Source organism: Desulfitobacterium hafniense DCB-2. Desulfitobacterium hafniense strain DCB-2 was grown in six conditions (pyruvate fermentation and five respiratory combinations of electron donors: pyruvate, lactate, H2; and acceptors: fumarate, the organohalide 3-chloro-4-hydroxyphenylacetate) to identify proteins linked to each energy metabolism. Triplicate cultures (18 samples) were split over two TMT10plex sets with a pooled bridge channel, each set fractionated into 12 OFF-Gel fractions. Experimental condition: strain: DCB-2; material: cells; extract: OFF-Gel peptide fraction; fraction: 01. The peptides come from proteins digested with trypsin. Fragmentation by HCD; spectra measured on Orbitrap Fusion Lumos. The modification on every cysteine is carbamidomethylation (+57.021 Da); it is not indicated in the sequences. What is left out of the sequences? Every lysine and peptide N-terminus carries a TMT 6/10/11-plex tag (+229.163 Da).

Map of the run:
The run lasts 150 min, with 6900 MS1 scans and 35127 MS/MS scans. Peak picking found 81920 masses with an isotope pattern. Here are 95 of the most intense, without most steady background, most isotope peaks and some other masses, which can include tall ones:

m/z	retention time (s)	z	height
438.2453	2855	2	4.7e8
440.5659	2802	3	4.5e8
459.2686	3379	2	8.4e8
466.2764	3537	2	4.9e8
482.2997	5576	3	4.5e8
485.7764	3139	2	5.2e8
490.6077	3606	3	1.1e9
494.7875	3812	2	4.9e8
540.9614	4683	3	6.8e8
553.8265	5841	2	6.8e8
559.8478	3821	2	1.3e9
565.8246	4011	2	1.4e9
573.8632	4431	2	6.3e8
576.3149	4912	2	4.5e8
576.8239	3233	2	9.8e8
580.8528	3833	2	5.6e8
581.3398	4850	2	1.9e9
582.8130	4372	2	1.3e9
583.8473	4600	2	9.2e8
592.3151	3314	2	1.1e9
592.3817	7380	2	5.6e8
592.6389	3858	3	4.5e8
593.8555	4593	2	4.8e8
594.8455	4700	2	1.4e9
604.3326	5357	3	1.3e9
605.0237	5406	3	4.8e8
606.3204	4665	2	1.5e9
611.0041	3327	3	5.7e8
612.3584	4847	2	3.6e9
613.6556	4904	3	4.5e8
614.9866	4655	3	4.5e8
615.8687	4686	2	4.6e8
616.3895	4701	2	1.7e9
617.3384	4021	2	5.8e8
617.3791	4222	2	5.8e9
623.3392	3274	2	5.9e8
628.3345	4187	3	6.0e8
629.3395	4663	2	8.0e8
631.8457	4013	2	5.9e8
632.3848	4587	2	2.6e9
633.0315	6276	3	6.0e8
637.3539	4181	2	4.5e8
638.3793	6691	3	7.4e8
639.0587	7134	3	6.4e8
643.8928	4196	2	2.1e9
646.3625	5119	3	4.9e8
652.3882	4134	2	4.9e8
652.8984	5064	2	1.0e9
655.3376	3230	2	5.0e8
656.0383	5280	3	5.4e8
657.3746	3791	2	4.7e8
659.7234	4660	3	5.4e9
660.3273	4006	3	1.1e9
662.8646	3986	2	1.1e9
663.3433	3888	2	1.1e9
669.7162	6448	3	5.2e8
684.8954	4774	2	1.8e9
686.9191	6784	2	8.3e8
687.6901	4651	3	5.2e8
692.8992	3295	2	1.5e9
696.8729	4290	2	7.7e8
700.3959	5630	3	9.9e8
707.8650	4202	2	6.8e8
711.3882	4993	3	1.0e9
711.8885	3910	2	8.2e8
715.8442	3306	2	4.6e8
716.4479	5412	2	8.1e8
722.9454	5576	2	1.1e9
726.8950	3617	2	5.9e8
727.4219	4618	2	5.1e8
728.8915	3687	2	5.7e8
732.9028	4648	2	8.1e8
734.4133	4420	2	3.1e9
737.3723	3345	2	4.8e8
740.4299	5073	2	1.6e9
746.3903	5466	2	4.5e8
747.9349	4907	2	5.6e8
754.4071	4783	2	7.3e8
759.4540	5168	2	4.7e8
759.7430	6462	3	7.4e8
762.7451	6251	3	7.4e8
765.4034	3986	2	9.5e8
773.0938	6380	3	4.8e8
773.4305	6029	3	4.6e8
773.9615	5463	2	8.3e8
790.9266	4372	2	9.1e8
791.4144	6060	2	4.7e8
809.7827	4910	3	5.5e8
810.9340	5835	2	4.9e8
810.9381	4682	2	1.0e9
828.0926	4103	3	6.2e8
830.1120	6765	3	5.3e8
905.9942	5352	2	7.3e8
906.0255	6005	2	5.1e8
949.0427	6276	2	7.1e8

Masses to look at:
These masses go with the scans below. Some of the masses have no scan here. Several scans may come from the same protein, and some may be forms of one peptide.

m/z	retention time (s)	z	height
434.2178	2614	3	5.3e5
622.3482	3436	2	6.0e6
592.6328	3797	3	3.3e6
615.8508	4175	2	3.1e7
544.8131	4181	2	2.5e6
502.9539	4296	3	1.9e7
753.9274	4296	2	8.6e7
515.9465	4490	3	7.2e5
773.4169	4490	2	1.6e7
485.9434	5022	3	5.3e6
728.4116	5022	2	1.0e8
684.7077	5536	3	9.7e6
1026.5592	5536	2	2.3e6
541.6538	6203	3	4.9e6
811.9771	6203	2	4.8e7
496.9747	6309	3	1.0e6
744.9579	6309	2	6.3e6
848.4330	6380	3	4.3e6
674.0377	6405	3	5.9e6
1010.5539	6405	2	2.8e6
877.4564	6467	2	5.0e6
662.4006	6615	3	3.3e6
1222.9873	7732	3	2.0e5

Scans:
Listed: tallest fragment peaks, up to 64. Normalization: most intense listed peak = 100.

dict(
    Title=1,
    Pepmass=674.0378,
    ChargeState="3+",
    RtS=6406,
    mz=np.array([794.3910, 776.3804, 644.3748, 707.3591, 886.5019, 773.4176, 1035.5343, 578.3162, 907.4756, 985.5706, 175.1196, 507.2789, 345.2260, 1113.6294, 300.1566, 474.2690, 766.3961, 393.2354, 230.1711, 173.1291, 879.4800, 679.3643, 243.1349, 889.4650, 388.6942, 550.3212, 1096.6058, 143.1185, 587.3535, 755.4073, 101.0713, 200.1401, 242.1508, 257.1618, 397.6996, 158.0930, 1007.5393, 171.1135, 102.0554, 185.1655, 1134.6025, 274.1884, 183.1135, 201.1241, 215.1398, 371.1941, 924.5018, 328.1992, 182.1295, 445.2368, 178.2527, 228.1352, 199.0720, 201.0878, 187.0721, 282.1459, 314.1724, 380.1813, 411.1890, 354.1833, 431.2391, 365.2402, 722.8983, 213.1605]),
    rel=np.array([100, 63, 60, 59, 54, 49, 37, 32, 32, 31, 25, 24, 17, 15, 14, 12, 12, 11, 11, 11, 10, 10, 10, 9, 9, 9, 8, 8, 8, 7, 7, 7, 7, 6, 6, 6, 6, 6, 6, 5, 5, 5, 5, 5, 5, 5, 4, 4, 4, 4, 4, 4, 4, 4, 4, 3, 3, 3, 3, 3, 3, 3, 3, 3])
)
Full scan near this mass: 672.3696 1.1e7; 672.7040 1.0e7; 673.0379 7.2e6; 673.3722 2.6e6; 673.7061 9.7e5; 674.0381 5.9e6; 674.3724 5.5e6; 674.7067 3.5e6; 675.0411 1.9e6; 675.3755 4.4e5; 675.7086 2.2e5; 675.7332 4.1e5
Ranked matches:
#1 YNAESIQVLEGLEAVR	firm, 99%
From: DNA topoisomerase (ATP-hydrolyzing) (Dhaf_2676, B8FW90)
Assigned peaks: imm. Q 101.0713, imm. E 102.0554, internal-GL-CO 143.1185, y(1)-NH3+ 158.0930, internal-GL 171.1135, internal-SI-CO 173.1291, y(1)+ 175.1196, internal-SI-H2O 183.1135, internal-VL-CO 185.1655, internal-EG 187.0721, internal-QV-CO 200.1401, internal-AE 201.0878, internal-SI 201.1241, internal-VL 213.1605, internal-LE-CO 215.1398, internal-QV 228.1352, intact tag 230.1711, internal-IQ 242.1508, internal-LE 243.1349, y(2)-NH3+ 257.1618, y(2)+ 274.1884, internal-LEG-H2O 282.1459, internal-LEG 300.1566, internal-LEA 314.1724, y(3)-NH3+ 328.1992, y(3)+ 345.2260, a(1)+ 365.2402, internal-GLEA 371.1941, b(1)+ 393.2354, y(4)+ 474.2690, b(2)+ 507.2789, a(3)+ 550.3212, b(3)+ 578.3162, y(5)+ 587.3535, y(6)+ 644.3748, a(4)+ 679.3643, b(4)+ 707.3591, y(7)-H2O+ 755.4073, a(5)+ 766.3961, y(7)+ 773.4176, b(5)-H2O+ 776.3804, b(5)+ 794.3910, a(6)+ 879.4800, y(8)+ 886.5019, b(6)-H2O+ 889.4650, b(6)+ 907.4756, y(9)+ 985.5706, a(7)+ 1007.5393, b(7)+ 1035.5343, y(10)-NH3+ 1096.6058, y(10)+ 1113.6294, b(8)+ 1134.6025

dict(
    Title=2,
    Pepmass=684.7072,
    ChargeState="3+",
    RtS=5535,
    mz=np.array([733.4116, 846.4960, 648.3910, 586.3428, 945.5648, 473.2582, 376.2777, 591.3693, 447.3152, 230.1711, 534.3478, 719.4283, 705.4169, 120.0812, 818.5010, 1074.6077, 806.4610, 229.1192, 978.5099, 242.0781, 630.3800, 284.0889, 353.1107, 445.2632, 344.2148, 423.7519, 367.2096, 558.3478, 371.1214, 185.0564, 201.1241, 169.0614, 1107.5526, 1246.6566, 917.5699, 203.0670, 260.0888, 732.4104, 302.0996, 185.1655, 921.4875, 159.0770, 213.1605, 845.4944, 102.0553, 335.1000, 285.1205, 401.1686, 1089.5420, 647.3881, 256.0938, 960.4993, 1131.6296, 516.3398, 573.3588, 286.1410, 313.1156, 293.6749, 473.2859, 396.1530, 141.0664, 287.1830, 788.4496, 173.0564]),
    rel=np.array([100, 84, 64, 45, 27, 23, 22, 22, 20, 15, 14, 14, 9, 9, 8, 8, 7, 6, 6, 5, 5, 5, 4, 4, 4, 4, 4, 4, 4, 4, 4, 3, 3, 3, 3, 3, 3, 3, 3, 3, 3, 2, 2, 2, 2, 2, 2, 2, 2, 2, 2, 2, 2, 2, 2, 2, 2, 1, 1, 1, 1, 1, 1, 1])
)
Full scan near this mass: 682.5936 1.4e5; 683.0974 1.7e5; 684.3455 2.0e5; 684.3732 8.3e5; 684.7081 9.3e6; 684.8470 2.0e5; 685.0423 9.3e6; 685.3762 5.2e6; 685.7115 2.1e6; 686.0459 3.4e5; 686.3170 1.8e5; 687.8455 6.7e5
Ranked matches:
#1 NELFLVEGDSAGGSAK	firm, 99%
From: DNA topoisomerase (ATP-hydrolyzing) (Dhaf_2676, B8FW90)
Assigned peaks: imm. E 102.0553, imm. F 120.0812, internal-SA-H2O 141.0664, internal-SA 159.0770, internal-GD 173.0564, internal-DS-H2O 185.0564, internal-LV-CO 185.1655, internal-VE-CO 201.1241, internal-DS 203.0670, internal-LV 213.1605, internal-VE 229.1192, intact tag 230.1711, internal-GDS-H2O 242.0781, internal-GDS 260.0888, internal-EGD-H2O 284.0889, internal-VEG 286.1410, y(4)-H2O++ 287.1830, internal-EGD 302.0996, b(1)+ 344.2148, y(1)+ 376.2777, internal-VEGD 401.1686, a(2)+ 445.2632, y(2)+ 447.3152, b(2)+ 473.2582, y(3)-H2O+ 516.3398, y(3)+ 534.3478, a(3)+ 558.3478, y(4)-H2O+ 573.3588, b(3)+ 586.3428, y(4)+ 591.3693, y(5)-H2O+ 630.3800, y(5)+ 648.3910, a(4)+ 705.4169, y(6)+ 719.4283, b(4)+ 733.4116, y(7)-H2O+ 788.4496, y(7)+ 806.4610, a(5)+ 818.5010, b(5)+ 846.4960, a(6)+ 917.5699, y(8)+ 921.4875, b(6)+ 945.5648, y(9)-H2O+ 960.4993, y(9)+ 978.5099, b(7)+ 1074.6077, y(10)-H2O+ 1089.5420, y(10)+ 1107.5526, b(8)+ 1131.6296, b(9)+ 1246.6566

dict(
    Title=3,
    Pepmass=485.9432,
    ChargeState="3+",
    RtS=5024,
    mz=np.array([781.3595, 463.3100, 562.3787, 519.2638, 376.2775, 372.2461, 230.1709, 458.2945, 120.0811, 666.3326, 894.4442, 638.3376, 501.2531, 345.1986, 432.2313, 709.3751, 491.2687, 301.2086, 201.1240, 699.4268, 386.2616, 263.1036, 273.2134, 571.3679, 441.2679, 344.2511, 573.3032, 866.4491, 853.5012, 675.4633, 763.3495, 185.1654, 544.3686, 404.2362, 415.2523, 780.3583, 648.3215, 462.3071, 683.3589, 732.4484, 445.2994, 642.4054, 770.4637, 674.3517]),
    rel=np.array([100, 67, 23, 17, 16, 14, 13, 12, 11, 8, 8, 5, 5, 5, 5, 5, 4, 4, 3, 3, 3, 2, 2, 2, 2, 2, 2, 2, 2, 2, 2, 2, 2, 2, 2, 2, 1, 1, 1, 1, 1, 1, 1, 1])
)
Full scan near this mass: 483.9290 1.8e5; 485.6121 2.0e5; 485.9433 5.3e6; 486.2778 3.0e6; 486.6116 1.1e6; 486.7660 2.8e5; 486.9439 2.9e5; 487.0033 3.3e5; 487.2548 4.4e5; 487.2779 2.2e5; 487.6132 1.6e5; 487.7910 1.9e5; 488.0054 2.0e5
Ranked matches:
#1 DSSFDIVSK	firm, 99%
From: Nucleotide-binding protein Dhaf_3127 (Dhaf_3127, B8G089)
Assigned peaks: imm. F 120.0811, intact tag 230.1709, internal-FD 263.1036, b(1)+ 345.1986, y(1)+ 376.2775, a(2)+ 404.2362, b(2)+ 432.2313, y(2)-H2O+ 445.2994, y(2)+ 463.3100, a(3)+ 491.2687, b(3)-H2O+ 501.2531, b(3)+ 519.2638, y(3)-H2O+ 544.3686, y(3)+ 562.3787, a(4)+ 638.3376, b(4)-H2O+ 648.3215, b(4)+ 666.3326, y(4)+ 675.4633, b(5)-H2O+ 763.3495, b(5)+ 781.3595, a(6)+ 866.4491, b(6)+ 894.4442

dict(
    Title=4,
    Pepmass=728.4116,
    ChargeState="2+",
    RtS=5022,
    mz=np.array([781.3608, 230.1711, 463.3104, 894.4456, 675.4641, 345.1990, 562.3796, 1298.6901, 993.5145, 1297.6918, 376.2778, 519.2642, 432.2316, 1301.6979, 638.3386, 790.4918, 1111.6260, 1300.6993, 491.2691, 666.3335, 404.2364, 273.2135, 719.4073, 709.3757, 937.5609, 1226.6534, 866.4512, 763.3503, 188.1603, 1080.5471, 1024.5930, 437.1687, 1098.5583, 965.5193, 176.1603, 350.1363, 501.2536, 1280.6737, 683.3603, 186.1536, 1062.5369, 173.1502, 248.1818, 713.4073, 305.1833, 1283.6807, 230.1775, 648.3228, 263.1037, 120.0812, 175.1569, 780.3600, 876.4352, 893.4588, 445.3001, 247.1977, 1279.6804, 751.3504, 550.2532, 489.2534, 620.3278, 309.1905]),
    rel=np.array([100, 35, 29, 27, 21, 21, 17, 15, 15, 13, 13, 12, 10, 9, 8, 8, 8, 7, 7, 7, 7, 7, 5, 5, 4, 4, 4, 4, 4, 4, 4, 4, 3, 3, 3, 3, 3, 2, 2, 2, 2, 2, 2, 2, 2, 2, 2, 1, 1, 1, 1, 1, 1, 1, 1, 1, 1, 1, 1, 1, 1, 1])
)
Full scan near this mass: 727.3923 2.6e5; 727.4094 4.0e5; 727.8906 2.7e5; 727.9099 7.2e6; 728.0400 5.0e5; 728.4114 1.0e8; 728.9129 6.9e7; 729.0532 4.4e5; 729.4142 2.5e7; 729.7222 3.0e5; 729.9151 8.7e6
The same neutral mass as scan 3, in a different charge state and at about the same time. Recurring here: scan 3's b(3)+, b(4)+, b(5)+, b(6)+, y(1)+, y(2)+, y(3)+ and y(4)+.
Ranked matches:
#1 DSSFDIVSK	firm, 99%
From: Nucleotide-binding protein Dhaf_3127 (Dhaf_3127, B8G089)
Assigned peaks: imm. F 120.0812, intact tag 230.1711, internal-FD 263.1037, b(1)+ 345.1990, internal-SFD 350.1363, y(1)+ 376.2778, a(2)+ 404.2364, b(2)+ 432.2316, internal-SSFD 437.1687, y(2)-H2O+ 445.3001, y(2)+ 463.3104, a(3)+ 491.2691, b(3)-H2O+ 501.2536, b(3)+ 519.2642, y(3)+ 562.3796, a(4)+ 638.3386, b(4)-H2O+ 648.3228, b(4)+ 666.3335, y(4)+ 675.4641, precursor-H2O++ 719.4073, b(5)-H2O+ 763.3503, b(5)+ 781.3608, y(5)+ 790.4918, a(6)+ 866.4512, b(6)-H2O+ 876.4352, b(6)+ 894.4456, y(6)+ 937.5609, a(7)+ 965.5193, b(7)+ 993.5145, y(7)+ 1024.5930, b(8)-H2O+ 1062.5369, b(8)+ 1080.5471, y(8)+ 1111.6260

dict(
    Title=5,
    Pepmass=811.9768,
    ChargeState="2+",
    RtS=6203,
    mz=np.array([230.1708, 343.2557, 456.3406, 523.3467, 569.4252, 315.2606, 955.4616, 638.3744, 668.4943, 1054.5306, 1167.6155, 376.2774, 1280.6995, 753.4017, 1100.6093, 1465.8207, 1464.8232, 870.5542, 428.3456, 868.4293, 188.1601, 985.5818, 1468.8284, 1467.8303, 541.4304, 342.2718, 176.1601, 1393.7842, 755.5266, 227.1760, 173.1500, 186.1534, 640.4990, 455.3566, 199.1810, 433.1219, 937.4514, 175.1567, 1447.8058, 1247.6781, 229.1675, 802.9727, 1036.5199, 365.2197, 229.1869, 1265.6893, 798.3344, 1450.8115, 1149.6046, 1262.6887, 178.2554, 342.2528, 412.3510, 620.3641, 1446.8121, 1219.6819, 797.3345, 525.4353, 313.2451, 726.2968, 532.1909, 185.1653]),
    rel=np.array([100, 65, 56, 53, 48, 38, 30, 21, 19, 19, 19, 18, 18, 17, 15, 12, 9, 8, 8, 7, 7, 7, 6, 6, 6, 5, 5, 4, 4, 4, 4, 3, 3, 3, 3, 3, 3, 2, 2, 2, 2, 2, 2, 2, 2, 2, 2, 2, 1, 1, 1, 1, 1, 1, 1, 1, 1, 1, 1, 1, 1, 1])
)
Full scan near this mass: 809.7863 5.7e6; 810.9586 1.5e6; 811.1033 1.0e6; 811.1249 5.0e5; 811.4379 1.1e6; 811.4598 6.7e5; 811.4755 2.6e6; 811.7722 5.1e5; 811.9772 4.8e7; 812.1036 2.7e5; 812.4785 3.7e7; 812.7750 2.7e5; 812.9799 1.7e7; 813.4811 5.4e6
Ranked matches:
#1 IILVSDDDFK	firm, 99%
From: Nucleotide-binding protein Dhaf_3127 (Dhaf_3127, B8G089)
Assigned peaks: internal-IL-CO 199.1810, internal-IL 227.1760, intact tag 230.1708, a(1)+ 315.2606, b(1)+ 343.2557, y(1)+ 376.2774, a(2)+ 428.3456, internal-SDDD 433.1219, b(2)+ 456.3406, y(2)+ 523.3467, a(3)+ 541.4304, b(3)+ 569.4252, y(3)-H2O+ 620.3641, y(3)+ 638.3744, a(4)+ 640.4990, b(4)+ 668.4943, y(4)+ 753.4017, b(5)+ 755.5266, precursor-H2O++ 802.9727, y(5)+ 868.4293, b(6)+ 870.5542, y(6)-H2O+ 937.4514, y(6)+ 955.4616, b(7)+ 985.5818, y(7)-H2O+ 1036.5199, y(7)+ 1054.5306, b(8)+ 1100.6093, y(8)-H2O+ 1149.6046, y(8)+ 1167.6155, a(9)+ 1219.6819, b(9)+ 1247.6781, y(9)-H2O+ 1262.6887, y(9)+ 1280.6995

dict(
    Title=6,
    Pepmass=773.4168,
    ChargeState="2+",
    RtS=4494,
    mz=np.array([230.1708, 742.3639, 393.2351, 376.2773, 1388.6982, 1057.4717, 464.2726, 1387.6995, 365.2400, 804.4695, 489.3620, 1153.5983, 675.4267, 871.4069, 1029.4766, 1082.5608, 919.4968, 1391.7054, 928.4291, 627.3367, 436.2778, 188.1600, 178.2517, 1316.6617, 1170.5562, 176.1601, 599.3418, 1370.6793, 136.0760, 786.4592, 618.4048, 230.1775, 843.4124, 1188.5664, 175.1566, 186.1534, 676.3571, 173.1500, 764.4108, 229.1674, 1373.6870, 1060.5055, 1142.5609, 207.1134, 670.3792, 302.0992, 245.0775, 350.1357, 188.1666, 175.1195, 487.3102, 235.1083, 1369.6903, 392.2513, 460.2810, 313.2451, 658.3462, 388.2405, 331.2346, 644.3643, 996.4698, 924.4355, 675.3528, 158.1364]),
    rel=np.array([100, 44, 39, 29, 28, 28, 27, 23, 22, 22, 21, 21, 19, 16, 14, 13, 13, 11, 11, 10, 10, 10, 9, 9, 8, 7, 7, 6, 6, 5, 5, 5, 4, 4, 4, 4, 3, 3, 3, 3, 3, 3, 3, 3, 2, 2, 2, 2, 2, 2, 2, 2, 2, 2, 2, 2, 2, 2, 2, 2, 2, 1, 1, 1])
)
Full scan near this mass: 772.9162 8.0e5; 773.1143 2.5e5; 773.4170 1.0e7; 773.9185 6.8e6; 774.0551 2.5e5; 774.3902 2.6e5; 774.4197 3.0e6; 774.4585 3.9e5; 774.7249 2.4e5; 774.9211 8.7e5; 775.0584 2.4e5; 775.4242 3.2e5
Ranked matches:
#1 YAYDEGELK	firm, 99%
From: DNA topoisomerase (ATP-hydrolyzing) (Dhaf_2676, B8FW90)
Assigned peaks: imm. Y 136.0760, internal-AY-CO 207.1134, intact tag 230.1708, internal-AY 235.1083, internal-DE 245.0775, internal-DEG 302.0992, internal-AYD 350.1357, a(1)+ 365.2400, y(1)+ 376.2773, b(1)+ 393.2351, a(2)+ 436.2778, b(2)+ 464.2726, y(2)+ 489.3620, a(3)+ 599.3418, y(3)+ 618.4048, b(3)+ 627.3367, y(4)+ 675.4267, b(4)+ 742.3639, precursor-H2O++ 764.4108, y(5)-H2O+ 786.4592, y(5)+ 804.4695, a(5)+ 843.4124, b(5)+ 871.4069, y(6)+ 919.4968, b(6)+ 928.4291, a(7)+ 1029.4766, b(7)+ 1057.4717, y(7)+ 1082.5608, a(8)+ 1142.5609, y(8)+ 1153.5983, b(8)+ 1170.5562

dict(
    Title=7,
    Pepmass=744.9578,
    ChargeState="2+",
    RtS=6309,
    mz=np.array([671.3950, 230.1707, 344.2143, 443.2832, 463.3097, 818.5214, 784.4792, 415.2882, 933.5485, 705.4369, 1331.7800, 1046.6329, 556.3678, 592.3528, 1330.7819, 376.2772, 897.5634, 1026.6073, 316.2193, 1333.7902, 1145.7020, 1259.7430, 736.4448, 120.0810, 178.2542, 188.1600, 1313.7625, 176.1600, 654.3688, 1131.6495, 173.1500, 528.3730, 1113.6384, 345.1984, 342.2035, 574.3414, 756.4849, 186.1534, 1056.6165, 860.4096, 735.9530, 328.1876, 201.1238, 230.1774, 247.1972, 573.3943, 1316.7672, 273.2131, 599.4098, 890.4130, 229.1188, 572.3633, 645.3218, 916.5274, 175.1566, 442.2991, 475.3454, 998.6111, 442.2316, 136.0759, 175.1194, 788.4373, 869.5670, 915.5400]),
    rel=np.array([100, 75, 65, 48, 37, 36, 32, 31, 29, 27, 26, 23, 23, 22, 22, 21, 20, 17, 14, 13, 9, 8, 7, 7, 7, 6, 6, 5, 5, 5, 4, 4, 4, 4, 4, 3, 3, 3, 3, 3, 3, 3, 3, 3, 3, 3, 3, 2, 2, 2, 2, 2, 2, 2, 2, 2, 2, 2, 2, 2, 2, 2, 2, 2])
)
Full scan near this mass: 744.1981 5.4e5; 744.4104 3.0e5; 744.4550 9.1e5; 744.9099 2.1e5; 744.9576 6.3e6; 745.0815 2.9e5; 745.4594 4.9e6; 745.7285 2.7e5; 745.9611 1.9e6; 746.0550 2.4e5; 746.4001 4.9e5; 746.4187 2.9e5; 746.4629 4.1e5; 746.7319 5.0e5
Ranked matches:
#1 NVIDILESK	firm, 99%
From: Nucleotide-binding protein Dhaf_3127 (Dhaf_3127, B8G089)
Assigned peaks: internal-ID-CO 201.1238, internal-ID 229.1188, intact tag 230.1707, a(1)+ 316.2193, internal-VID 328.1876, internal-IDI 342.2035, b(1)+ 344.2143, y(1)+ 376.2772, a(2)+ 415.2882, b(2)+ 443.2832, y(2)+ 463.3097, a(3)+ 528.3730, b(3)+ 556.3678, y(3)-H2O+ 574.3414, y(3)+ 592.3528, b(4)-NH3+ 654.3688, b(4)+ 671.3950, y(4)+ 705.4369, precursor-H2O++ 735.9530, precursor-NH3++ 736.4448, a(5)+ 756.4849, b(5)+ 784.4792, y(5)+ 818.5214, a(6)+ 869.5670, b(6)+ 897.5634, y(6)-H2O+ 915.5400, y(6)-NH3+ 916.5274, y(6)+ 933.5485, a(7)+ 998.6111, b(7)+ 1026.6073, y(7)+ 1046.6329, b(8)+ 1113.6384, y(8)+ 1145.7020

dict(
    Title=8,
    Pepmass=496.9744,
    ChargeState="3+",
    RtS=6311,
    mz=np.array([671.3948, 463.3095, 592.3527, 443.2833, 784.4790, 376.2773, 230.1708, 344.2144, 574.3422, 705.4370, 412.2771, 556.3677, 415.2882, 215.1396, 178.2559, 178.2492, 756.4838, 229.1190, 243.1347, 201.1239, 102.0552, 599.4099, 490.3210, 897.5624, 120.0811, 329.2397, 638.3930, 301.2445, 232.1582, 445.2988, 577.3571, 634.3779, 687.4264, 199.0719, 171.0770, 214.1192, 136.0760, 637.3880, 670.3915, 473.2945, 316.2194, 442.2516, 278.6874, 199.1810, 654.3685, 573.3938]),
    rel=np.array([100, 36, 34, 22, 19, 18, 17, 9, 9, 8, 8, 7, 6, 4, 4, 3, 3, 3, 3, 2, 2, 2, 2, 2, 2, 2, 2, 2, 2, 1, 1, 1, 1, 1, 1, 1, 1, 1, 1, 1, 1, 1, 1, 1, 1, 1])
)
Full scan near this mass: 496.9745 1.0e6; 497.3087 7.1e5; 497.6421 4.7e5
Same neutral mass as scan 7, at another charge and at about the same time. Recurring here: scan 7's b(3)+, b(4)+, b(5)+, b(6)+, y(1)+, y(2)+, y(3)+ and y(4)+.
Ranked matches:
#1 NVIDILESK	firm, 99%
From: Nucleotide-binding protein Dhaf_3127 (Dhaf_3127, B8G089)
Assigned peaks: imm. E 102.0552, internal-ID-CO 201.1239, internal-LE-CO 215.1396, internal-ID 229.1190, intact tag 230.1708, y(2)++ 232.1582, internal-LE 243.1347, a(1)+ 316.2194, b(1)+ 344.2144, y(1)+ 376.2773, a(2)+ 415.2882, b(2)+ 443.2833, y(2)-H2O+ 445.2988, y(2)+ 463.3095, b(3)+ 556.3677, y(3)-H2O+ 574.3422, y(3)+ 592.3527, b(4)-NH3+ 654.3685, b(4)+ 671.3948, y(4)-H2O+ 687.4264, y(4)+ 705.4370, a(5)+ 756.4838, b(5)+ 784.4790, b(6)+ 897.5624

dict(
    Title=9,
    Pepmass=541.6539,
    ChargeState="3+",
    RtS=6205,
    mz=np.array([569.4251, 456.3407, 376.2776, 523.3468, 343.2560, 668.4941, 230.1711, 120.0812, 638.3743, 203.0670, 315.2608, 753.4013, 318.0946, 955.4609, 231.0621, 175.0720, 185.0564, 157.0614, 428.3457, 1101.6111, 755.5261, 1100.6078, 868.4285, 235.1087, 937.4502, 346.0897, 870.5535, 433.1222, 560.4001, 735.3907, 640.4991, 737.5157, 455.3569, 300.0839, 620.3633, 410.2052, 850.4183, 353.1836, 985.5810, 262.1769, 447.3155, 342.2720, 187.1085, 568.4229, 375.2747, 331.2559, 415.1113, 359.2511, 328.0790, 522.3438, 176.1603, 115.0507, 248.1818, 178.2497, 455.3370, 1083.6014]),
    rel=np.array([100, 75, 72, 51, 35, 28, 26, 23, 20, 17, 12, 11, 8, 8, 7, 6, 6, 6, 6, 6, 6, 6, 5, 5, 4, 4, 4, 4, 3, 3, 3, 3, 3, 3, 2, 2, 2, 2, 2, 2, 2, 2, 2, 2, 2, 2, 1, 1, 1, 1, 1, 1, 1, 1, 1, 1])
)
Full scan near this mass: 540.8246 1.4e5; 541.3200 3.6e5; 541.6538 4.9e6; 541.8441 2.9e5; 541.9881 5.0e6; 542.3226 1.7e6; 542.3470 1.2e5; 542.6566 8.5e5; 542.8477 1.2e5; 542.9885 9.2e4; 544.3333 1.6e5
The same neutral mass as scan 5, at another charge and at about the same time. Shared peaks include scan 5's b(7)+, b(8)+, y(1)+, y(2)+, y(3)+, y(4)+, y(5)+ and y(6)+.
Ranked matches:
#1 IILVSDDDFK	firm, 99%
From: Nucleotide-binding protein Dhaf_3127 (Dhaf_3127, B8G089)
Assigned peaks: imm. F 120.0812, internal-SD-CO 175.0720, internal-SD-H2O 185.0564, internal-VS 187.1085, internal-SD 203.0670, intact tag 230.1711, internal-DD 231.0621, y(2)++ 262.1769, internal-SDD-H2O 300.0839, a(1)+ 315.2608, internal-SDD 318.0946, b(1)+ 343.2560, internal-DDD 346.0897, y(1)-NH3+ 359.2511, y(1)+ 376.2776, a(2)+ 428.3457, internal-SDDD 433.1222, b(2)+ 456.3407, y(2)+ 523.3468, b(3)+ 569.4251, y(3)-H2O+ 620.3633, y(3)+ 638.3743, a(4)+ 640.4991, b(4)+ 668.4941, y(4)-H2O+ 735.3907, b(5)-H2O+ 737.5157, y(4)+ 753.4013, b(5)+ 755.5261, y(5)-H2O+ 850.4183, y(5)+ 868.4285, b(6)+ 870.5535, y(6)-H2O+ 937.4502, y(6)+ 955.4609, b(7)+ 985.5810, b(8)+ 1100.6078, b(8)+ M+1 1101.6111

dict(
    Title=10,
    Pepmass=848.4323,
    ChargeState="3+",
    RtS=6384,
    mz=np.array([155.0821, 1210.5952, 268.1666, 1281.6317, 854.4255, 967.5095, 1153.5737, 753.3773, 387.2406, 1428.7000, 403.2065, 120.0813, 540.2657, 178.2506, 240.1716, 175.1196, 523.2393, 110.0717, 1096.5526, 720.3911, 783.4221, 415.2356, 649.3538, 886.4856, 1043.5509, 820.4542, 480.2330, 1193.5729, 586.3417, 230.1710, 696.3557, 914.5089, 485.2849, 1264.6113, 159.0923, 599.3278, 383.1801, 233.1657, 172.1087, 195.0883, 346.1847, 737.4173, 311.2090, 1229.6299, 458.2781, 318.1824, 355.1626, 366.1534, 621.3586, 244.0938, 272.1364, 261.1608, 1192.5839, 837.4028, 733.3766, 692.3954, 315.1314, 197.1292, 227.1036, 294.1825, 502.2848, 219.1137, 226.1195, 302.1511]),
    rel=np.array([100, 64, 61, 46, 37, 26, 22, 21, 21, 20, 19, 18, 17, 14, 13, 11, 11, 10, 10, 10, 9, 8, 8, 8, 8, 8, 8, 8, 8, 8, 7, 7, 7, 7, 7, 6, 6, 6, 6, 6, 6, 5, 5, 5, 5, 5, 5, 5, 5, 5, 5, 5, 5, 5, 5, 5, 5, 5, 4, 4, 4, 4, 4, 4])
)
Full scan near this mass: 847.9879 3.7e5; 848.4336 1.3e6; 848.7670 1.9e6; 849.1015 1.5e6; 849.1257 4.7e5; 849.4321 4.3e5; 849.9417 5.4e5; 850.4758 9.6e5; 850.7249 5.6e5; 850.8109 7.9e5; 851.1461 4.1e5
Ranked matches:
#1 GLGEM[+15.9949]NPEQLWETTLNPVNR	good, 90%
From: DNA topoisomerase (ATP-hydrolyzing) (Dhaf_2676, B8FW90)
Assigned peaks: imm. W 159.0923, y(1)+ 175.1196, intact tag 230.1710, y(2)-NH3+ 272.1364, y(4)+ 485.2849, b(4)+ 586.3417, y(5)+ 599.3278, b(5)+ 733.3766, b(6)-CH4SO+ 783.4221, y(8)+ 914.5089, y(9)+ 1043.5509, y(10)+ 1229.6299

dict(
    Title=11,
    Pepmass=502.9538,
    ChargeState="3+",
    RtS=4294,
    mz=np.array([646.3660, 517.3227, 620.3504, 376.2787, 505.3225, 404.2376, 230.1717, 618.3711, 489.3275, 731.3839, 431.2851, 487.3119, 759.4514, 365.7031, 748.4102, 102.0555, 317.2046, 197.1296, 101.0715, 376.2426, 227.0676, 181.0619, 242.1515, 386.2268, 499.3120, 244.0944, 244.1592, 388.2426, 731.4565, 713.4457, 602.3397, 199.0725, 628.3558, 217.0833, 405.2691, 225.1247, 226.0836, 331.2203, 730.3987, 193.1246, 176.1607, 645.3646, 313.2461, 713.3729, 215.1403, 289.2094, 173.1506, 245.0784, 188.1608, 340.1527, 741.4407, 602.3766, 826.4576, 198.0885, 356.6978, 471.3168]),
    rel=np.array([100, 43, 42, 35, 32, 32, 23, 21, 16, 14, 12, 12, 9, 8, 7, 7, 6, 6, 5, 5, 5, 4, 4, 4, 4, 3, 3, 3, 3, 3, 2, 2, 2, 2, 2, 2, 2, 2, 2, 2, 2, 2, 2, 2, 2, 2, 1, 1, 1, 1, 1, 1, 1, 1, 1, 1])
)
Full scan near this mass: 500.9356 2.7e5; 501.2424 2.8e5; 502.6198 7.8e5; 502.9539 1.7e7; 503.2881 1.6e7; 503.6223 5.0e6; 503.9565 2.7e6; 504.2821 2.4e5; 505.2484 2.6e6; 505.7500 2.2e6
Ranked matches:
#1 SSLELQDEK	firm, 99%
From: Nucleotide-binding protein Dhaf_3127 (Dhaf_3127, B8G089)
Assigned peaks: imm. Q 101.0715, imm. E 102.0555, internal-DE-CO 217.0833, internal-DE-H2O 227.0676, intact tag 230.1717, internal-LQ 242.1515, internal-QD 244.0944, y(2)-H2O++ 244.1592, internal-DE 245.0784, a(1)+ 289.2094, b(1)+ 317.2046, y(4)-H2O++ 365.7031, a(2)+ 376.2426, y(1)+ 376.2787, b(2)-H2O+ 386.2268, b(2)+ 404.2376, y(2)-H2O+ 487.3119, a(3)+ 489.3275, b(3)-H2O+ 499.3120, y(2)+ 505.3225, b(3)+ 517.3227, y(3)-H2O+ 602.3397, a(4)+ 618.3711, y(3)+ 620.3504, b(4)-H2O+ 628.3558, b(4)+ 646.3660, y(4)-H2O+ 730.3987, y(4)-NH3+ 731.3839, a(5)+ 731.4565, b(5)-H2O+ 741.4407, y(4)+ 748.4102, b(5)+ 759.4514

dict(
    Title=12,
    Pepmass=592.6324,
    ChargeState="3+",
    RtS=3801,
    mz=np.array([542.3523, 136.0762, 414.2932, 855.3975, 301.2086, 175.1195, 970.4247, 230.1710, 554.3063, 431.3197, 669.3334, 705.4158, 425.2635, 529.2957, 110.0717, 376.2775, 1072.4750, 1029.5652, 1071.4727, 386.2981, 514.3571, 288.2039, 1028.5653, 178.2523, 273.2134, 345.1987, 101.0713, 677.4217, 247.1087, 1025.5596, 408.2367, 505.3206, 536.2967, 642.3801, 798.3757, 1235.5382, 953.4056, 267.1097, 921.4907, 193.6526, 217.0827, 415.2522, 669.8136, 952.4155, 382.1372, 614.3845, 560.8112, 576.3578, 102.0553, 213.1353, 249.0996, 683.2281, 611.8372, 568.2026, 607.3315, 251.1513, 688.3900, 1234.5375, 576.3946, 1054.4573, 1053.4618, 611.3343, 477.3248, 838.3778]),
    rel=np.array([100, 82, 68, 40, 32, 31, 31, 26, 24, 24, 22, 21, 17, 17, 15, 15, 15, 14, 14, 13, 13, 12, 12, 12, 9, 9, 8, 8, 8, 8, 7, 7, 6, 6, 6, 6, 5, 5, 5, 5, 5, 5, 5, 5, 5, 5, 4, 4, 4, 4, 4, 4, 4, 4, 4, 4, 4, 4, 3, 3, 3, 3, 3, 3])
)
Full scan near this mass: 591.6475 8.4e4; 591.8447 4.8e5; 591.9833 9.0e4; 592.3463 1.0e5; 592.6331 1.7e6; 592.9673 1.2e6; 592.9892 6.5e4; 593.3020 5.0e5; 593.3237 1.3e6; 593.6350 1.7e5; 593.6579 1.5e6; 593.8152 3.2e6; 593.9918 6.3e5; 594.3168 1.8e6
Ranked matches:
#1 AIQYTDGEDEHLR	firm, 99%
From: DNA topoisomerase (ATP-hydrolyzing) (Dhaf_2676, B8FW90)
Assigned peaks: imm. Q 101.0713, imm. E 102.0553, imm. H 110.0717, imm. Y 136.0762, y(1)+ 175.1195, y(3)++ 213.1353, internal-TD 217.0827, intact tag 230.1710, internal-EH-H2O 249.0996, internal-HL 251.1513, internal-EH 267.1097, a(1)+ 273.2134, y(2)+ 288.2039, b(1)+ 301.2086, internal-DEH 382.1372, a(2)+ 386.2981, y(3)-NH3+ 408.2367, b(2)+ 414.2932, y(3)+ 425.2635, a(3)+ 514.3571, y(4)-H2O+ 536.2967, b(3)+ 542.3523, y(4)+ 554.3063, y(5)+ 669.3334, a(4)+ 677.4217, b(4)-NH3+ 688.3900, b(4)+ 705.4158, y(6)+ 798.3757, y(7)-NH3+ 838.3778, y(7)+ 855.3975, b(6)+ 921.4907, y(8)-H2O+ 952.4155, y(8)-NH3+ 953.4056, y(8)+ 970.4247, y(9)-H2O+ 1053.4618, y(9)-H2O+ M+1 1054.4573, y(9)+ 1071.4727, y(9)+ M+1 1072.4750, y(10)+ 1234.5375

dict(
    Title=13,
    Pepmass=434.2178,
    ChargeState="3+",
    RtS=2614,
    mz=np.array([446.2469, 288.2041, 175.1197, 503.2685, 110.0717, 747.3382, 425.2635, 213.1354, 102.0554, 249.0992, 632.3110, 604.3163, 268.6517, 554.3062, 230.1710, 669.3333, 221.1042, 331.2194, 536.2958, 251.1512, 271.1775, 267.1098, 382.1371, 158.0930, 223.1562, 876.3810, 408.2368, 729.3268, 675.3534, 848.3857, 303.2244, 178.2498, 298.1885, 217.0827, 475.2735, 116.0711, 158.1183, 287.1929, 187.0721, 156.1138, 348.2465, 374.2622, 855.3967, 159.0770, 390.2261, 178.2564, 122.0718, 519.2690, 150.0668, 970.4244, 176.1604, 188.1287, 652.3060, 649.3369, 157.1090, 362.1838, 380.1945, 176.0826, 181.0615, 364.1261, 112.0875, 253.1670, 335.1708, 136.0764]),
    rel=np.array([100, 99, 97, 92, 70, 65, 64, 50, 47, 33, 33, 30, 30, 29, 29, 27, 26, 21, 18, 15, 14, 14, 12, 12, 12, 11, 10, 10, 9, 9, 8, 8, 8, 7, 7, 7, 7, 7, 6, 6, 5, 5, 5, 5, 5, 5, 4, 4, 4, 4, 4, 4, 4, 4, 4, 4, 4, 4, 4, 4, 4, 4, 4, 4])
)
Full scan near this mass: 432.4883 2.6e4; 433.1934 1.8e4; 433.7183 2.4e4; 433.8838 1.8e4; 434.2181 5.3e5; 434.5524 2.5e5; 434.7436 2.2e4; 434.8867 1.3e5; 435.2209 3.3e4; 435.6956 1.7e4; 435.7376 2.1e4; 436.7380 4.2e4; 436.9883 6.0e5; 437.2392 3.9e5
Compared with scan 12, the neutral mass is about 475.24 Da lighter. The peaks in common include that scan's y(1)+, y(2)+, y(3)+, y(3)++, y(4)+, y(5)+, y(7)+ and y(8)+. Shifted by that mass: scan 12's b(6)+ to 446.2469 (b(2)+ here).
Ranked matches:
#1 TDGEDEHLR	firm, 99%
From: DNA topoisomerase (ATP-hydrolyzing) (Dhaf_2676, B8FW90)
Assigned peaks: imm. E 102.0554, imm. H 110.0717, imm. R-NH3 112.0875, y(1)-H2O+ 157.1090, y(1)-NH3+ 158.0930, internal-GE-CO 159.0770, y(1)+ 175.1197, internal-GE 187.0721, y(3)++ 213.1354, internal-HL-CO 223.1562, intact tag 230.1710, internal-EH-H2O 249.0992, internal-HL 251.1512, internal-EH 267.1098, y(4)-H2O++ 268.6517, y(2)-NH3+ 271.1775, y(2)+ 288.2041, a(1)+ 303.2244, b(1)+ 331.2194, y(5)++ 335.1708, internal-EHL-H2O 362.1838, internal-DEH-H2O 364.1261, internal-EHL 380.1945, internal-DEH 382.1371, y(3)-NH3+ 408.2368, y(3)+ 425.2635, b(2)+ 446.2469, a(3)+ 475.2735, b(3)+ 503.2685, y(4)-H2O+ 536.2958, y(4)+ 554.3062, a(4)+ 604.3163, b(4)+ 632.3110, y(5)-NH3+ 652.3060, y(5)+ 669.3333, b(5)-H2O+ 729.3268, b(5)+ 747.3382, a(6)+ 848.3857, y(7)+ 855.3967, b(6)+ 876.3810, y(8)+ 970.4244

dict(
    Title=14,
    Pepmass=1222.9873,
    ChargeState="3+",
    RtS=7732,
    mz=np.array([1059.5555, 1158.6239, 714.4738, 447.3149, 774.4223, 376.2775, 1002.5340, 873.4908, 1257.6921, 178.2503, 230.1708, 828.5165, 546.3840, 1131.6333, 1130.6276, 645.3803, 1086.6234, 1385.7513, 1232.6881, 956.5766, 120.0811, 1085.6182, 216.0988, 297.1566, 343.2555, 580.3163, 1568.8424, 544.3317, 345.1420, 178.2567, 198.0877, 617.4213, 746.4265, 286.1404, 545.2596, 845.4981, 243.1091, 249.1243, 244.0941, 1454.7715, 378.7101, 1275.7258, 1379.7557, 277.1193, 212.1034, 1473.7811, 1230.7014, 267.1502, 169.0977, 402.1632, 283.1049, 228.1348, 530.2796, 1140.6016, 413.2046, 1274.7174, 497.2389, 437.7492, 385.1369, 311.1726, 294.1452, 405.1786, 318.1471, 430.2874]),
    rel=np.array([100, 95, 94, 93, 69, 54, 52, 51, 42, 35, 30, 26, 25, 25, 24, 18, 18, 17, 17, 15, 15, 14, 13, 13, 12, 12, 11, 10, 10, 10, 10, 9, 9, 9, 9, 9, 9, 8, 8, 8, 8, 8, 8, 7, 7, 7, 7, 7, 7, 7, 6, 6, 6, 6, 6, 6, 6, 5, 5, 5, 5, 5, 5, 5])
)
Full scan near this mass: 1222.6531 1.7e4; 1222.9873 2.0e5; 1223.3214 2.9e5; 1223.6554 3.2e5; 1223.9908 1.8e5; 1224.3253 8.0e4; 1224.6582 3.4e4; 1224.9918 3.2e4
Ranked matches:
#1 LSNTEVEGVVQSLTNEGISTFFEQNPAVAK	firm, 99%
From: DNA topoisomerase (ATP-hydrolyzing) (Dhaf_2676, B8FW90)
Assigned peaks: imm. F 120.0811, internal-PA 169.0977, internal-NT-H2O 198.0877, internal-NP 212.1034, internal-NT 216.0988, internal-VQ 228.1348, intact tag 230.1708, internal-QN 243.1091, internal-NE 244.0941, internal-TF 249.1243, internal-FE 277.1193, internal-VEG 286.1404, b(1)+ 343.2555, internal-NTE 345.1420, y(1)+ 376.2775, internal-TNEG 402.1632, internal-FEQ 405.1786, b(2)+ 430.2874, y(2)+ 447.3149, b(3)+ 544.3317, y(3)+ 546.3840, y(4)+ 617.4213, b(4)+ 645.3803, y(5)+ 714.4738, a(5)+ 746.4265, b(5)+ 774.4223, y(6)+ 828.5165, a(6)+ 845.4981, b(6)+ 873.4908, y(7)+ 956.5766, b(7)+ 1002.5340, b(8)+ 1059.5555, y(8)+ 1085.6182, y(8)+ M+1 1086.6234, a(9)+ 1130.6276, a(9)+ M+1 1131.6333, b(9)+ 1158.6239, y(9)+ 1232.6881, b(10)+ 1257.6921, y(10)+ 1379.7557, b(11)+ 1385.7513, b(12)-H2O+ 1454.7715, b(13)-NH3+ 1568.8424

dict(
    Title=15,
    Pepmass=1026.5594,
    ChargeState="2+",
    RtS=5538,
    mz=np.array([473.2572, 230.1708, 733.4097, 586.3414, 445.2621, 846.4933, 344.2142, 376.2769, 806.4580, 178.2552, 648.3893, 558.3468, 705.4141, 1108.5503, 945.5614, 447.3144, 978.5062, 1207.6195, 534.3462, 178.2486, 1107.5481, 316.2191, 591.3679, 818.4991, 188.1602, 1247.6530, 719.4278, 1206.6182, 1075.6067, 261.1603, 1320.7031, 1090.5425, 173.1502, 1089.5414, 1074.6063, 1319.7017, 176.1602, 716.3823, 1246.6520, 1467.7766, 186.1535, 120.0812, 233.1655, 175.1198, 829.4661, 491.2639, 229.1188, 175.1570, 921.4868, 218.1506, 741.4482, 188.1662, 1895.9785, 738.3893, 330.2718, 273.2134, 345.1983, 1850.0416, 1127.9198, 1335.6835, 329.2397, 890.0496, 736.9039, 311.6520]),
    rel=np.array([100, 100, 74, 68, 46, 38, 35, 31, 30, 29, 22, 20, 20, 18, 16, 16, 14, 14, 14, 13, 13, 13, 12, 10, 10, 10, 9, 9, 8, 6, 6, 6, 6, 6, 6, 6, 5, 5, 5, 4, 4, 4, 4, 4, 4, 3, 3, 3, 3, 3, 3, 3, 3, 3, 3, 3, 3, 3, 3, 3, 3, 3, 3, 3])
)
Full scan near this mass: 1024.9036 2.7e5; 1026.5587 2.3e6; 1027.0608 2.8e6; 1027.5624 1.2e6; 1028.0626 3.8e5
The same neutral mass as scan 2, at another charge and at about the same time. The peaks in common include that scan's y(3)+, y(4)+, y(5)+, y(6)+, y(7)+, y(8)+, y(9)+ and y(10)+.
Ranked matches:
#1 NELFLVEGDSAGGSAK	firm, 99%
From: DNA topoisomerase (ATP-hydrolyzing) (Dhaf_2676, B8FW90)
Assigned peaks: imm. F 120.0812, internal-VE 229.1188, intact tag 230.1708, internal-LF-CO 233.1655, internal-LF 261.1603, a(1)+ 316.2191, b(1)+ 344.2142, y(1)+ 376.2769, a(2)+ 445.2621, y(2)+ 447.3144, b(2)+ 473.2572, y(3)+ 534.3462, a(3)+ 558.3468, b(3)+ 586.3414, y(4)+ 591.3679, y(5)+ 648.3893, a(4)+ 705.4141, b(4)-NH3+ 716.3823, y(6)+ 719.4278, b(4)+ 733.4097, y(7)+ 806.4580, a(5)+ 818.4991, b(5)-NH3+ 829.4661, b(5)+ 846.4933, y(8)+ 921.4868, b(6)+ 945.5614, y(9)+ 978.5062, b(7)+ 1074.6063, y(10)-H2O+ 1089.5414, y(10)-H2O+ M+1 1090.5425, y(10)+ 1107.5481, y(10)+ M+1 1108.5503, y(11)+ 1206.6182, b(9)+ 1246.6520, y(12)+ 1319.7017, y(12)+ M+1 1320.7031

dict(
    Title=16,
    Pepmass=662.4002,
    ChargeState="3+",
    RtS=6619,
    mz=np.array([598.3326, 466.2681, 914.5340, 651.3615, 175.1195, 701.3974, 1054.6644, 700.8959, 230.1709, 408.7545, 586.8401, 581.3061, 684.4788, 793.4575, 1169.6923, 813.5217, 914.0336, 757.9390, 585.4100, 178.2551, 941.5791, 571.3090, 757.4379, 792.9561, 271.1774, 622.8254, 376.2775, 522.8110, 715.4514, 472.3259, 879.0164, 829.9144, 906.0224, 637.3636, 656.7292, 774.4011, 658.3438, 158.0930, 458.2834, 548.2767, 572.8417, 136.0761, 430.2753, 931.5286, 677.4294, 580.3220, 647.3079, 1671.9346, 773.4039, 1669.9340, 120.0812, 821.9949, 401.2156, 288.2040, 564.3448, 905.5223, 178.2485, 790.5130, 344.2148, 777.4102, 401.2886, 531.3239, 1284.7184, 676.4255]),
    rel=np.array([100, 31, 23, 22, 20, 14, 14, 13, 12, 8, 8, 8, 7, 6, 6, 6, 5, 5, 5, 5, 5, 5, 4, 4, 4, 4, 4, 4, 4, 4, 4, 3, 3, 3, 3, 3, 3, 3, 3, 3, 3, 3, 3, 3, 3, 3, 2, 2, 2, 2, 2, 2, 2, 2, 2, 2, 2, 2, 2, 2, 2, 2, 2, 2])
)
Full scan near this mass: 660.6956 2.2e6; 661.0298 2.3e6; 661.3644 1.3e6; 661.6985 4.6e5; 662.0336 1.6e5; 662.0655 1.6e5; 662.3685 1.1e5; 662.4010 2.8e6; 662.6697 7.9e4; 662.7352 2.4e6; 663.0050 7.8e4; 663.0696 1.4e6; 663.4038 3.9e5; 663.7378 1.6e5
Ranked matches:
#1 NKDDLQEVIALLR	firm, 99%
From: Nucleotide-binding protein Dhaf_3127 (Dhaf_3127, B8G089)
Assigned peaks: y(1)-NH3+ 158.0930, y(1)+ 175.1195, intact tag 230.1709, y(2)-NH3+ 271.1774, y(2)+ 288.2040, b(1)+ 344.2148, y(3)+ 401.2886, b(3)++ 408.7545, b(4)++ 466.2681, y(4)+ 472.3259, b(5)++ 522.8110, y(5)+ 585.4100, b(6)++ 586.8401, b(7)++ 651.3615, precursor-NH3+++ 656.7292, y(6)+ 684.4788, b(8)++ 700.8959, b(8)++ M+1 701.3974, b(9)++ 757.4379, b(9)++ M+1 757.9390, b(10)++ 792.9561, b(10)++ M+1 793.4575, y(7)+ 813.5217, b(4)+ 931.5286, y(8)+ 941.5791, y(9)+ 1054.6644, y(10)+ 1169.6923, y(11)+ 1284.7184

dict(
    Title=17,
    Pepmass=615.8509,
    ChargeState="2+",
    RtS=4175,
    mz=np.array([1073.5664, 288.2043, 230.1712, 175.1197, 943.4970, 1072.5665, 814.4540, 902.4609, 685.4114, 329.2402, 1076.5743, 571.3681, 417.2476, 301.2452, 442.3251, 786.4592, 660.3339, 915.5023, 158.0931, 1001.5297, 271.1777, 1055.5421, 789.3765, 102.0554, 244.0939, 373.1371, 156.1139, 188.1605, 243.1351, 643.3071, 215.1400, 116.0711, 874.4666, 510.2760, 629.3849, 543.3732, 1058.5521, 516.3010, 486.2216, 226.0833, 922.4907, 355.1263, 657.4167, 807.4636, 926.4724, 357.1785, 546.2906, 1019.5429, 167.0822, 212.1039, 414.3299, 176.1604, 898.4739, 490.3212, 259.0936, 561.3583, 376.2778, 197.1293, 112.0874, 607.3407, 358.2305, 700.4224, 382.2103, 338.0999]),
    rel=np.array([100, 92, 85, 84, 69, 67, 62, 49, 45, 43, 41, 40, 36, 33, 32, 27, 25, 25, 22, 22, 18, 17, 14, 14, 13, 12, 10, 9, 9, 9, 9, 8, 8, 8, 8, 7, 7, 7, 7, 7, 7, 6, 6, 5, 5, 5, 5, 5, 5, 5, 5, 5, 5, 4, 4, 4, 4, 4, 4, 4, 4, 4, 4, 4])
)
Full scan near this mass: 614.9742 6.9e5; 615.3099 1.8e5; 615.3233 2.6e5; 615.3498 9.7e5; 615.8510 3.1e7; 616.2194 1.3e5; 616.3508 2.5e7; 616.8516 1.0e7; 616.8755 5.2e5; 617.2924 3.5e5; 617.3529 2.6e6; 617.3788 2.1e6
Ranked matches:
#1 VLENEEIR	firm, 99%
From: DNA topoisomerase (ATP-hydrolyzing) (Dhaf_2676, B8FW90)
Assigned peaks: imm. E 102.0554, imm. R-NH3 112.0874, y(1)-NH3+ 158.0931, y(1)+ 175.1197, internal-LE-CO 215.1400, internal-EN-H2O 226.0833, intact tag 230.1712, internal-LE 243.1351, internal-EN 244.0939, internal-EE 259.0936, y(2)-NH3+ 271.1777, y(2)+ 288.2043, a(1)+ 301.2452, b(1)+ 329.2402, internal-ENE-H2O 355.1263, internal-LEN 357.1785, internal-ENE 373.1371, a(2)+ 414.3299, y(3)+ 417.2476, b(2)+ 442.3251, internal-LENE 486.2216, a(3)+ 543.3732, y(4)+ 546.2906, b(3)+ 571.3681, precursor-NH3++ 607.3407, y(5)-NH3+ 643.3071, a(4)+ 657.4167, y(5)+ 660.3339, b(4)+ 685.4114, a(5)+ 786.4592, y(6)+ 789.3765, b(5)+ 814.4540, y(7)+ 902.4609, a(6)+ 915.5023, b(6)-NH3+ 926.4724, b(6)+ 943.4970
Likely co-fragmented peptide: QSALADIER, 2+, precursor 616.35. Ions: b(3)+ 516.3010, b(4)+ 629.3849, b(5)+ 700.4224, y(8)+ 874.4666

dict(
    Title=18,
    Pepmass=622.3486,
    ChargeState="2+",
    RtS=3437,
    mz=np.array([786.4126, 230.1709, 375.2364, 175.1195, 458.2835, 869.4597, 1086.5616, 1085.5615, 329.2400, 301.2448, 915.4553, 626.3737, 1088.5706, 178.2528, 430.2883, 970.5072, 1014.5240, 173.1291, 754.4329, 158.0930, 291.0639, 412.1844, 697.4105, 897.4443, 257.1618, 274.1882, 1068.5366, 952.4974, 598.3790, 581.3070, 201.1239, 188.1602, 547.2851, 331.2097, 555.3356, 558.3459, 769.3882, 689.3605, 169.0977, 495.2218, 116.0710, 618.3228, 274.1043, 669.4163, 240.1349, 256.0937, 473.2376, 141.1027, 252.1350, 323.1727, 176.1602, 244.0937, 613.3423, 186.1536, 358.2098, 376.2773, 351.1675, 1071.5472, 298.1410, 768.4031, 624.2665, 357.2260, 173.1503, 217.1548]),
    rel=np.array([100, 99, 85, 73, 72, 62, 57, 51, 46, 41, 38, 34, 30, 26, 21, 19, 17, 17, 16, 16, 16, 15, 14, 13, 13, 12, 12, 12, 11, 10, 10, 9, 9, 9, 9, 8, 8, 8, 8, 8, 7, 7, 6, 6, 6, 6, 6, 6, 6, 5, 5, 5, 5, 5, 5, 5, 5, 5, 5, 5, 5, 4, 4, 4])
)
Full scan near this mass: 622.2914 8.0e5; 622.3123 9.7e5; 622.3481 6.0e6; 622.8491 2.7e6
Ranked matches:
#1 VQ[+0.9840]PAAGDTVR	firm, 99%
From: Nucleotide-binding protein Dhaf_3127 (Dhaf_3127, B8G089)
Assigned peaks: internal-PA-CO 141.1027, y(1)-NH3+ 158.0930, internal-PA 169.0977, internal-TV-CO 173.1291, y(1)+ 175.1195, internal-TV 201.1239, intact tag 230.1709, internal-PAA 240.1349, internal-AGD 244.0937, internal-GDT-H2O 256.0937, y(2)-NH3+ 257.1618, internal-GDT 274.1043, y(2)+ 274.1882, internal-Q[+0.9840]PA 298.1410, a(1)+ 301.2448, b(1)+ 329.2400, y(3)-H2O+ 357.2260, y(3)-NH3+ 358.2098, y(3)+ 375.2364, internal-PAAGD 412.1844, a(2)+ 430.2883, b(2)+ 458.2835, y(4)-NH3+ 473.2376, y(5)+ 547.2851, b(3)+ 555.3356, a(4)+ 598.3790, precursor-H2O++ 613.3423, y(6)+ 618.3228, b(4)+ 626.3737, a(5)+ 669.4163, y(7)+ 689.3605, b(5)+ 697.4105, b(6)+ 754.4329, y(8)-H2O+ 768.4031, y(8)-NH3+ 769.3882, y(8)+ 786.4126, b(7)+ 869.4597, y(9)-H2O+ 897.4443, y(9)+ 915.4553, b(8)-H2O+ 952.4974, b(8)+ 970.5072

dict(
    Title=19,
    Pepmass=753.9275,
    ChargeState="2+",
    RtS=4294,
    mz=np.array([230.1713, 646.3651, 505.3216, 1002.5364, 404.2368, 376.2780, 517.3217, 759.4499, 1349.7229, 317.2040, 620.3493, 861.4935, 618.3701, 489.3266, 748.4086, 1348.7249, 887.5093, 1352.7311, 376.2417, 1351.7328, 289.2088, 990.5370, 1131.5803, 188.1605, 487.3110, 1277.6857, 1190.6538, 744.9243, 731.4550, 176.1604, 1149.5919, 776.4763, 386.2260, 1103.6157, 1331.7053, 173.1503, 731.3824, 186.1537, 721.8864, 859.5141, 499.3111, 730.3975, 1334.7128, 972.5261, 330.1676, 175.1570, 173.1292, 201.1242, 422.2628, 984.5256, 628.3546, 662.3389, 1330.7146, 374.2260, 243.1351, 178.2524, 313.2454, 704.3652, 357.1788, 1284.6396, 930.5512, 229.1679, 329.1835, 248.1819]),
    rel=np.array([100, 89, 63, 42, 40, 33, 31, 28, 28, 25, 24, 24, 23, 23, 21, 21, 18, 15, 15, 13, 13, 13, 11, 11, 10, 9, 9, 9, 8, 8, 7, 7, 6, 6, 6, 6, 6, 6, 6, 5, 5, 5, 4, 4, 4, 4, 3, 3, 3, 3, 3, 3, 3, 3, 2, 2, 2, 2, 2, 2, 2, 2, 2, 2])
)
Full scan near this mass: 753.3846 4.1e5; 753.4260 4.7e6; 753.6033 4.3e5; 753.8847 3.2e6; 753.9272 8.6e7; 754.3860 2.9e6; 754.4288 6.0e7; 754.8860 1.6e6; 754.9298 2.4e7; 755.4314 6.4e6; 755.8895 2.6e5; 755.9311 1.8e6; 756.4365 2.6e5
Same neutral mass as scan 11, at another charge and at about the same time. Recurring here: scan 11's b(2)+, b(3)+, b(4)+, b(5)+, y(1)+, y(2)+, y(3)+ and y(4)+.
Ranked matches:
#1 SSLELQDEK	firm, 99%
From: Nucleotide-binding protein Dhaf_3127 (Dhaf_3127, B8G089)
Assigned peaks: internal-SL-CO 173.1292, internal-SL 201.1242, intact tag 230.1713, internal-LE 243.1351, a(1)+ 289.2088, b(1)+ 317.2040, internal-SLE 330.1676, internal-LQD 357.1788, a(2)+ 376.2417, y(1)+ 376.2780, b(2)-H2O+ 386.2260, b(2)+ 404.2368, y(2)-H2O+ 487.3110, a(3)+ 489.3266, b(3)-H2O+ 499.3111, y(2)+ 505.3216, b(3)+ 517.3217, a(4)+ 618.3701, y(3)+ 620.3493, b(4)-H2O+ 628.3546, b(4)+ 646.3651, y(4)-H2O+ 730.3975, y(4)-NH3+ 731.3824, a(5)+ 731.4550, precursor-H2O++ 744.9243, y(4)+ 748.4086, b(5)+ 759.4499, a(6)+ 859.5141, y(5)+ 861.4935, b(6)+ 887.5093, y(6)-H2O+ 972.5261, b(7)-H2O+ 984.5256, y(6)+ 990.5370, b(7)+ 1002.5364, y(7)+ 1103.6157, b(8)+ 1131.5803, y(8)+ 1190.6538

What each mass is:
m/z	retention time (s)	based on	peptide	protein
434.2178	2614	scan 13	TDGEDEHLR	DNA topoisomerase (ATP-hydrolyzing) (B8FW90)
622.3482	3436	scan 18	VQ[+0.9840]PAAGDTVR	Dhaf_3127
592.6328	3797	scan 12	AIQYTDGEDEHLR	DNA topoisomerase (ATP-hydrolyzing) (B8FW90)
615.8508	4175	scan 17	VLENEEIR	DNA topoisomerase (ATP-hydrolyzing) (B8FW90)
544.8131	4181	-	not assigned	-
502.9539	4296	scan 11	SSLELQDEK	Dhaf_3127
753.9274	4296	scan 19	SSLELQDEK	Dhaf_3127
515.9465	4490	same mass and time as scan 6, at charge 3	YAYDEGELK	DNA topoisomerase (ATP-hydrolyzing) (B8FW90)
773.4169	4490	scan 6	YAYDEGELK	DNA topoisomerase (ATP-hydrolyzing) (B8FW90)
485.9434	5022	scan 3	DSSFDIVSK	Dhaf_3127
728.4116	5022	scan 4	DSSFDIVSK	Dhaf_3127
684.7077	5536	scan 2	NELFLVEGDSAGGSAK	DNA topoisomerase (ATP-hydrolyzing) (B8FW90)
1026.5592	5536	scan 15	NELFLVEGDSAGGSAK	DNA topoisomerase (ATP-hydrolyzing) (B8FW90)
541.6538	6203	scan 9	IILVSDDDFK	Dhaf_3127
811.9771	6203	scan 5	IILVSDDDFK	Dhaf_3127
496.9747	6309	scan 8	NVIDILESK	Dhaf_3127
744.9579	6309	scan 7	NVIDILESK	Dhaf_3127
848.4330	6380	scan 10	GLGEM[+15.9949]NPEQLWETTLNPVNR	DNA topoisomerase (ATP-hydrolyzing) (B8FW90)
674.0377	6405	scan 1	YNAESIQVLEGLEAVR	DNA topoisomerase (ATP-hydrolyzing) (B8FW90)
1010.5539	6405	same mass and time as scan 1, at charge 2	YNAESIQVLEGLEAVR	DNA topoisomerase (ATP-hydrolyzing) (B8FW90)
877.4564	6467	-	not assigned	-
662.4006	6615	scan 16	NKDDLQEVIALLR	Dhaf_3127
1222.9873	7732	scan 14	LSNTEVEGVVQSLTNEGISTFFEQNPAVAK	DNA topoisomerase (ATP-hydrolyzing) (B8FW90)

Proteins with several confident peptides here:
- Scans 1, 2, 6, 10, 12, 13, 14, 15 and 17: 8 peptides of DNA topoisomerase (ATP-hydrolyzing) (Dhaf_2676, B8FW90). These scans cover residues 7-22, 261-273, 345-374, 423-438, 466-473, 551-559 and 576-595 of its 638 residues.
- Scans 3, 4, 5, 7, 8, 9, 11, 16, 18 and 19: 6 peptides of Nucleotide-binding protein Dhaf_3127 (Dhaf_3127, B8G089). These scans cover residues 4-12, 40-58, 61-69, 85-94 and 137-149 of its 163 residues.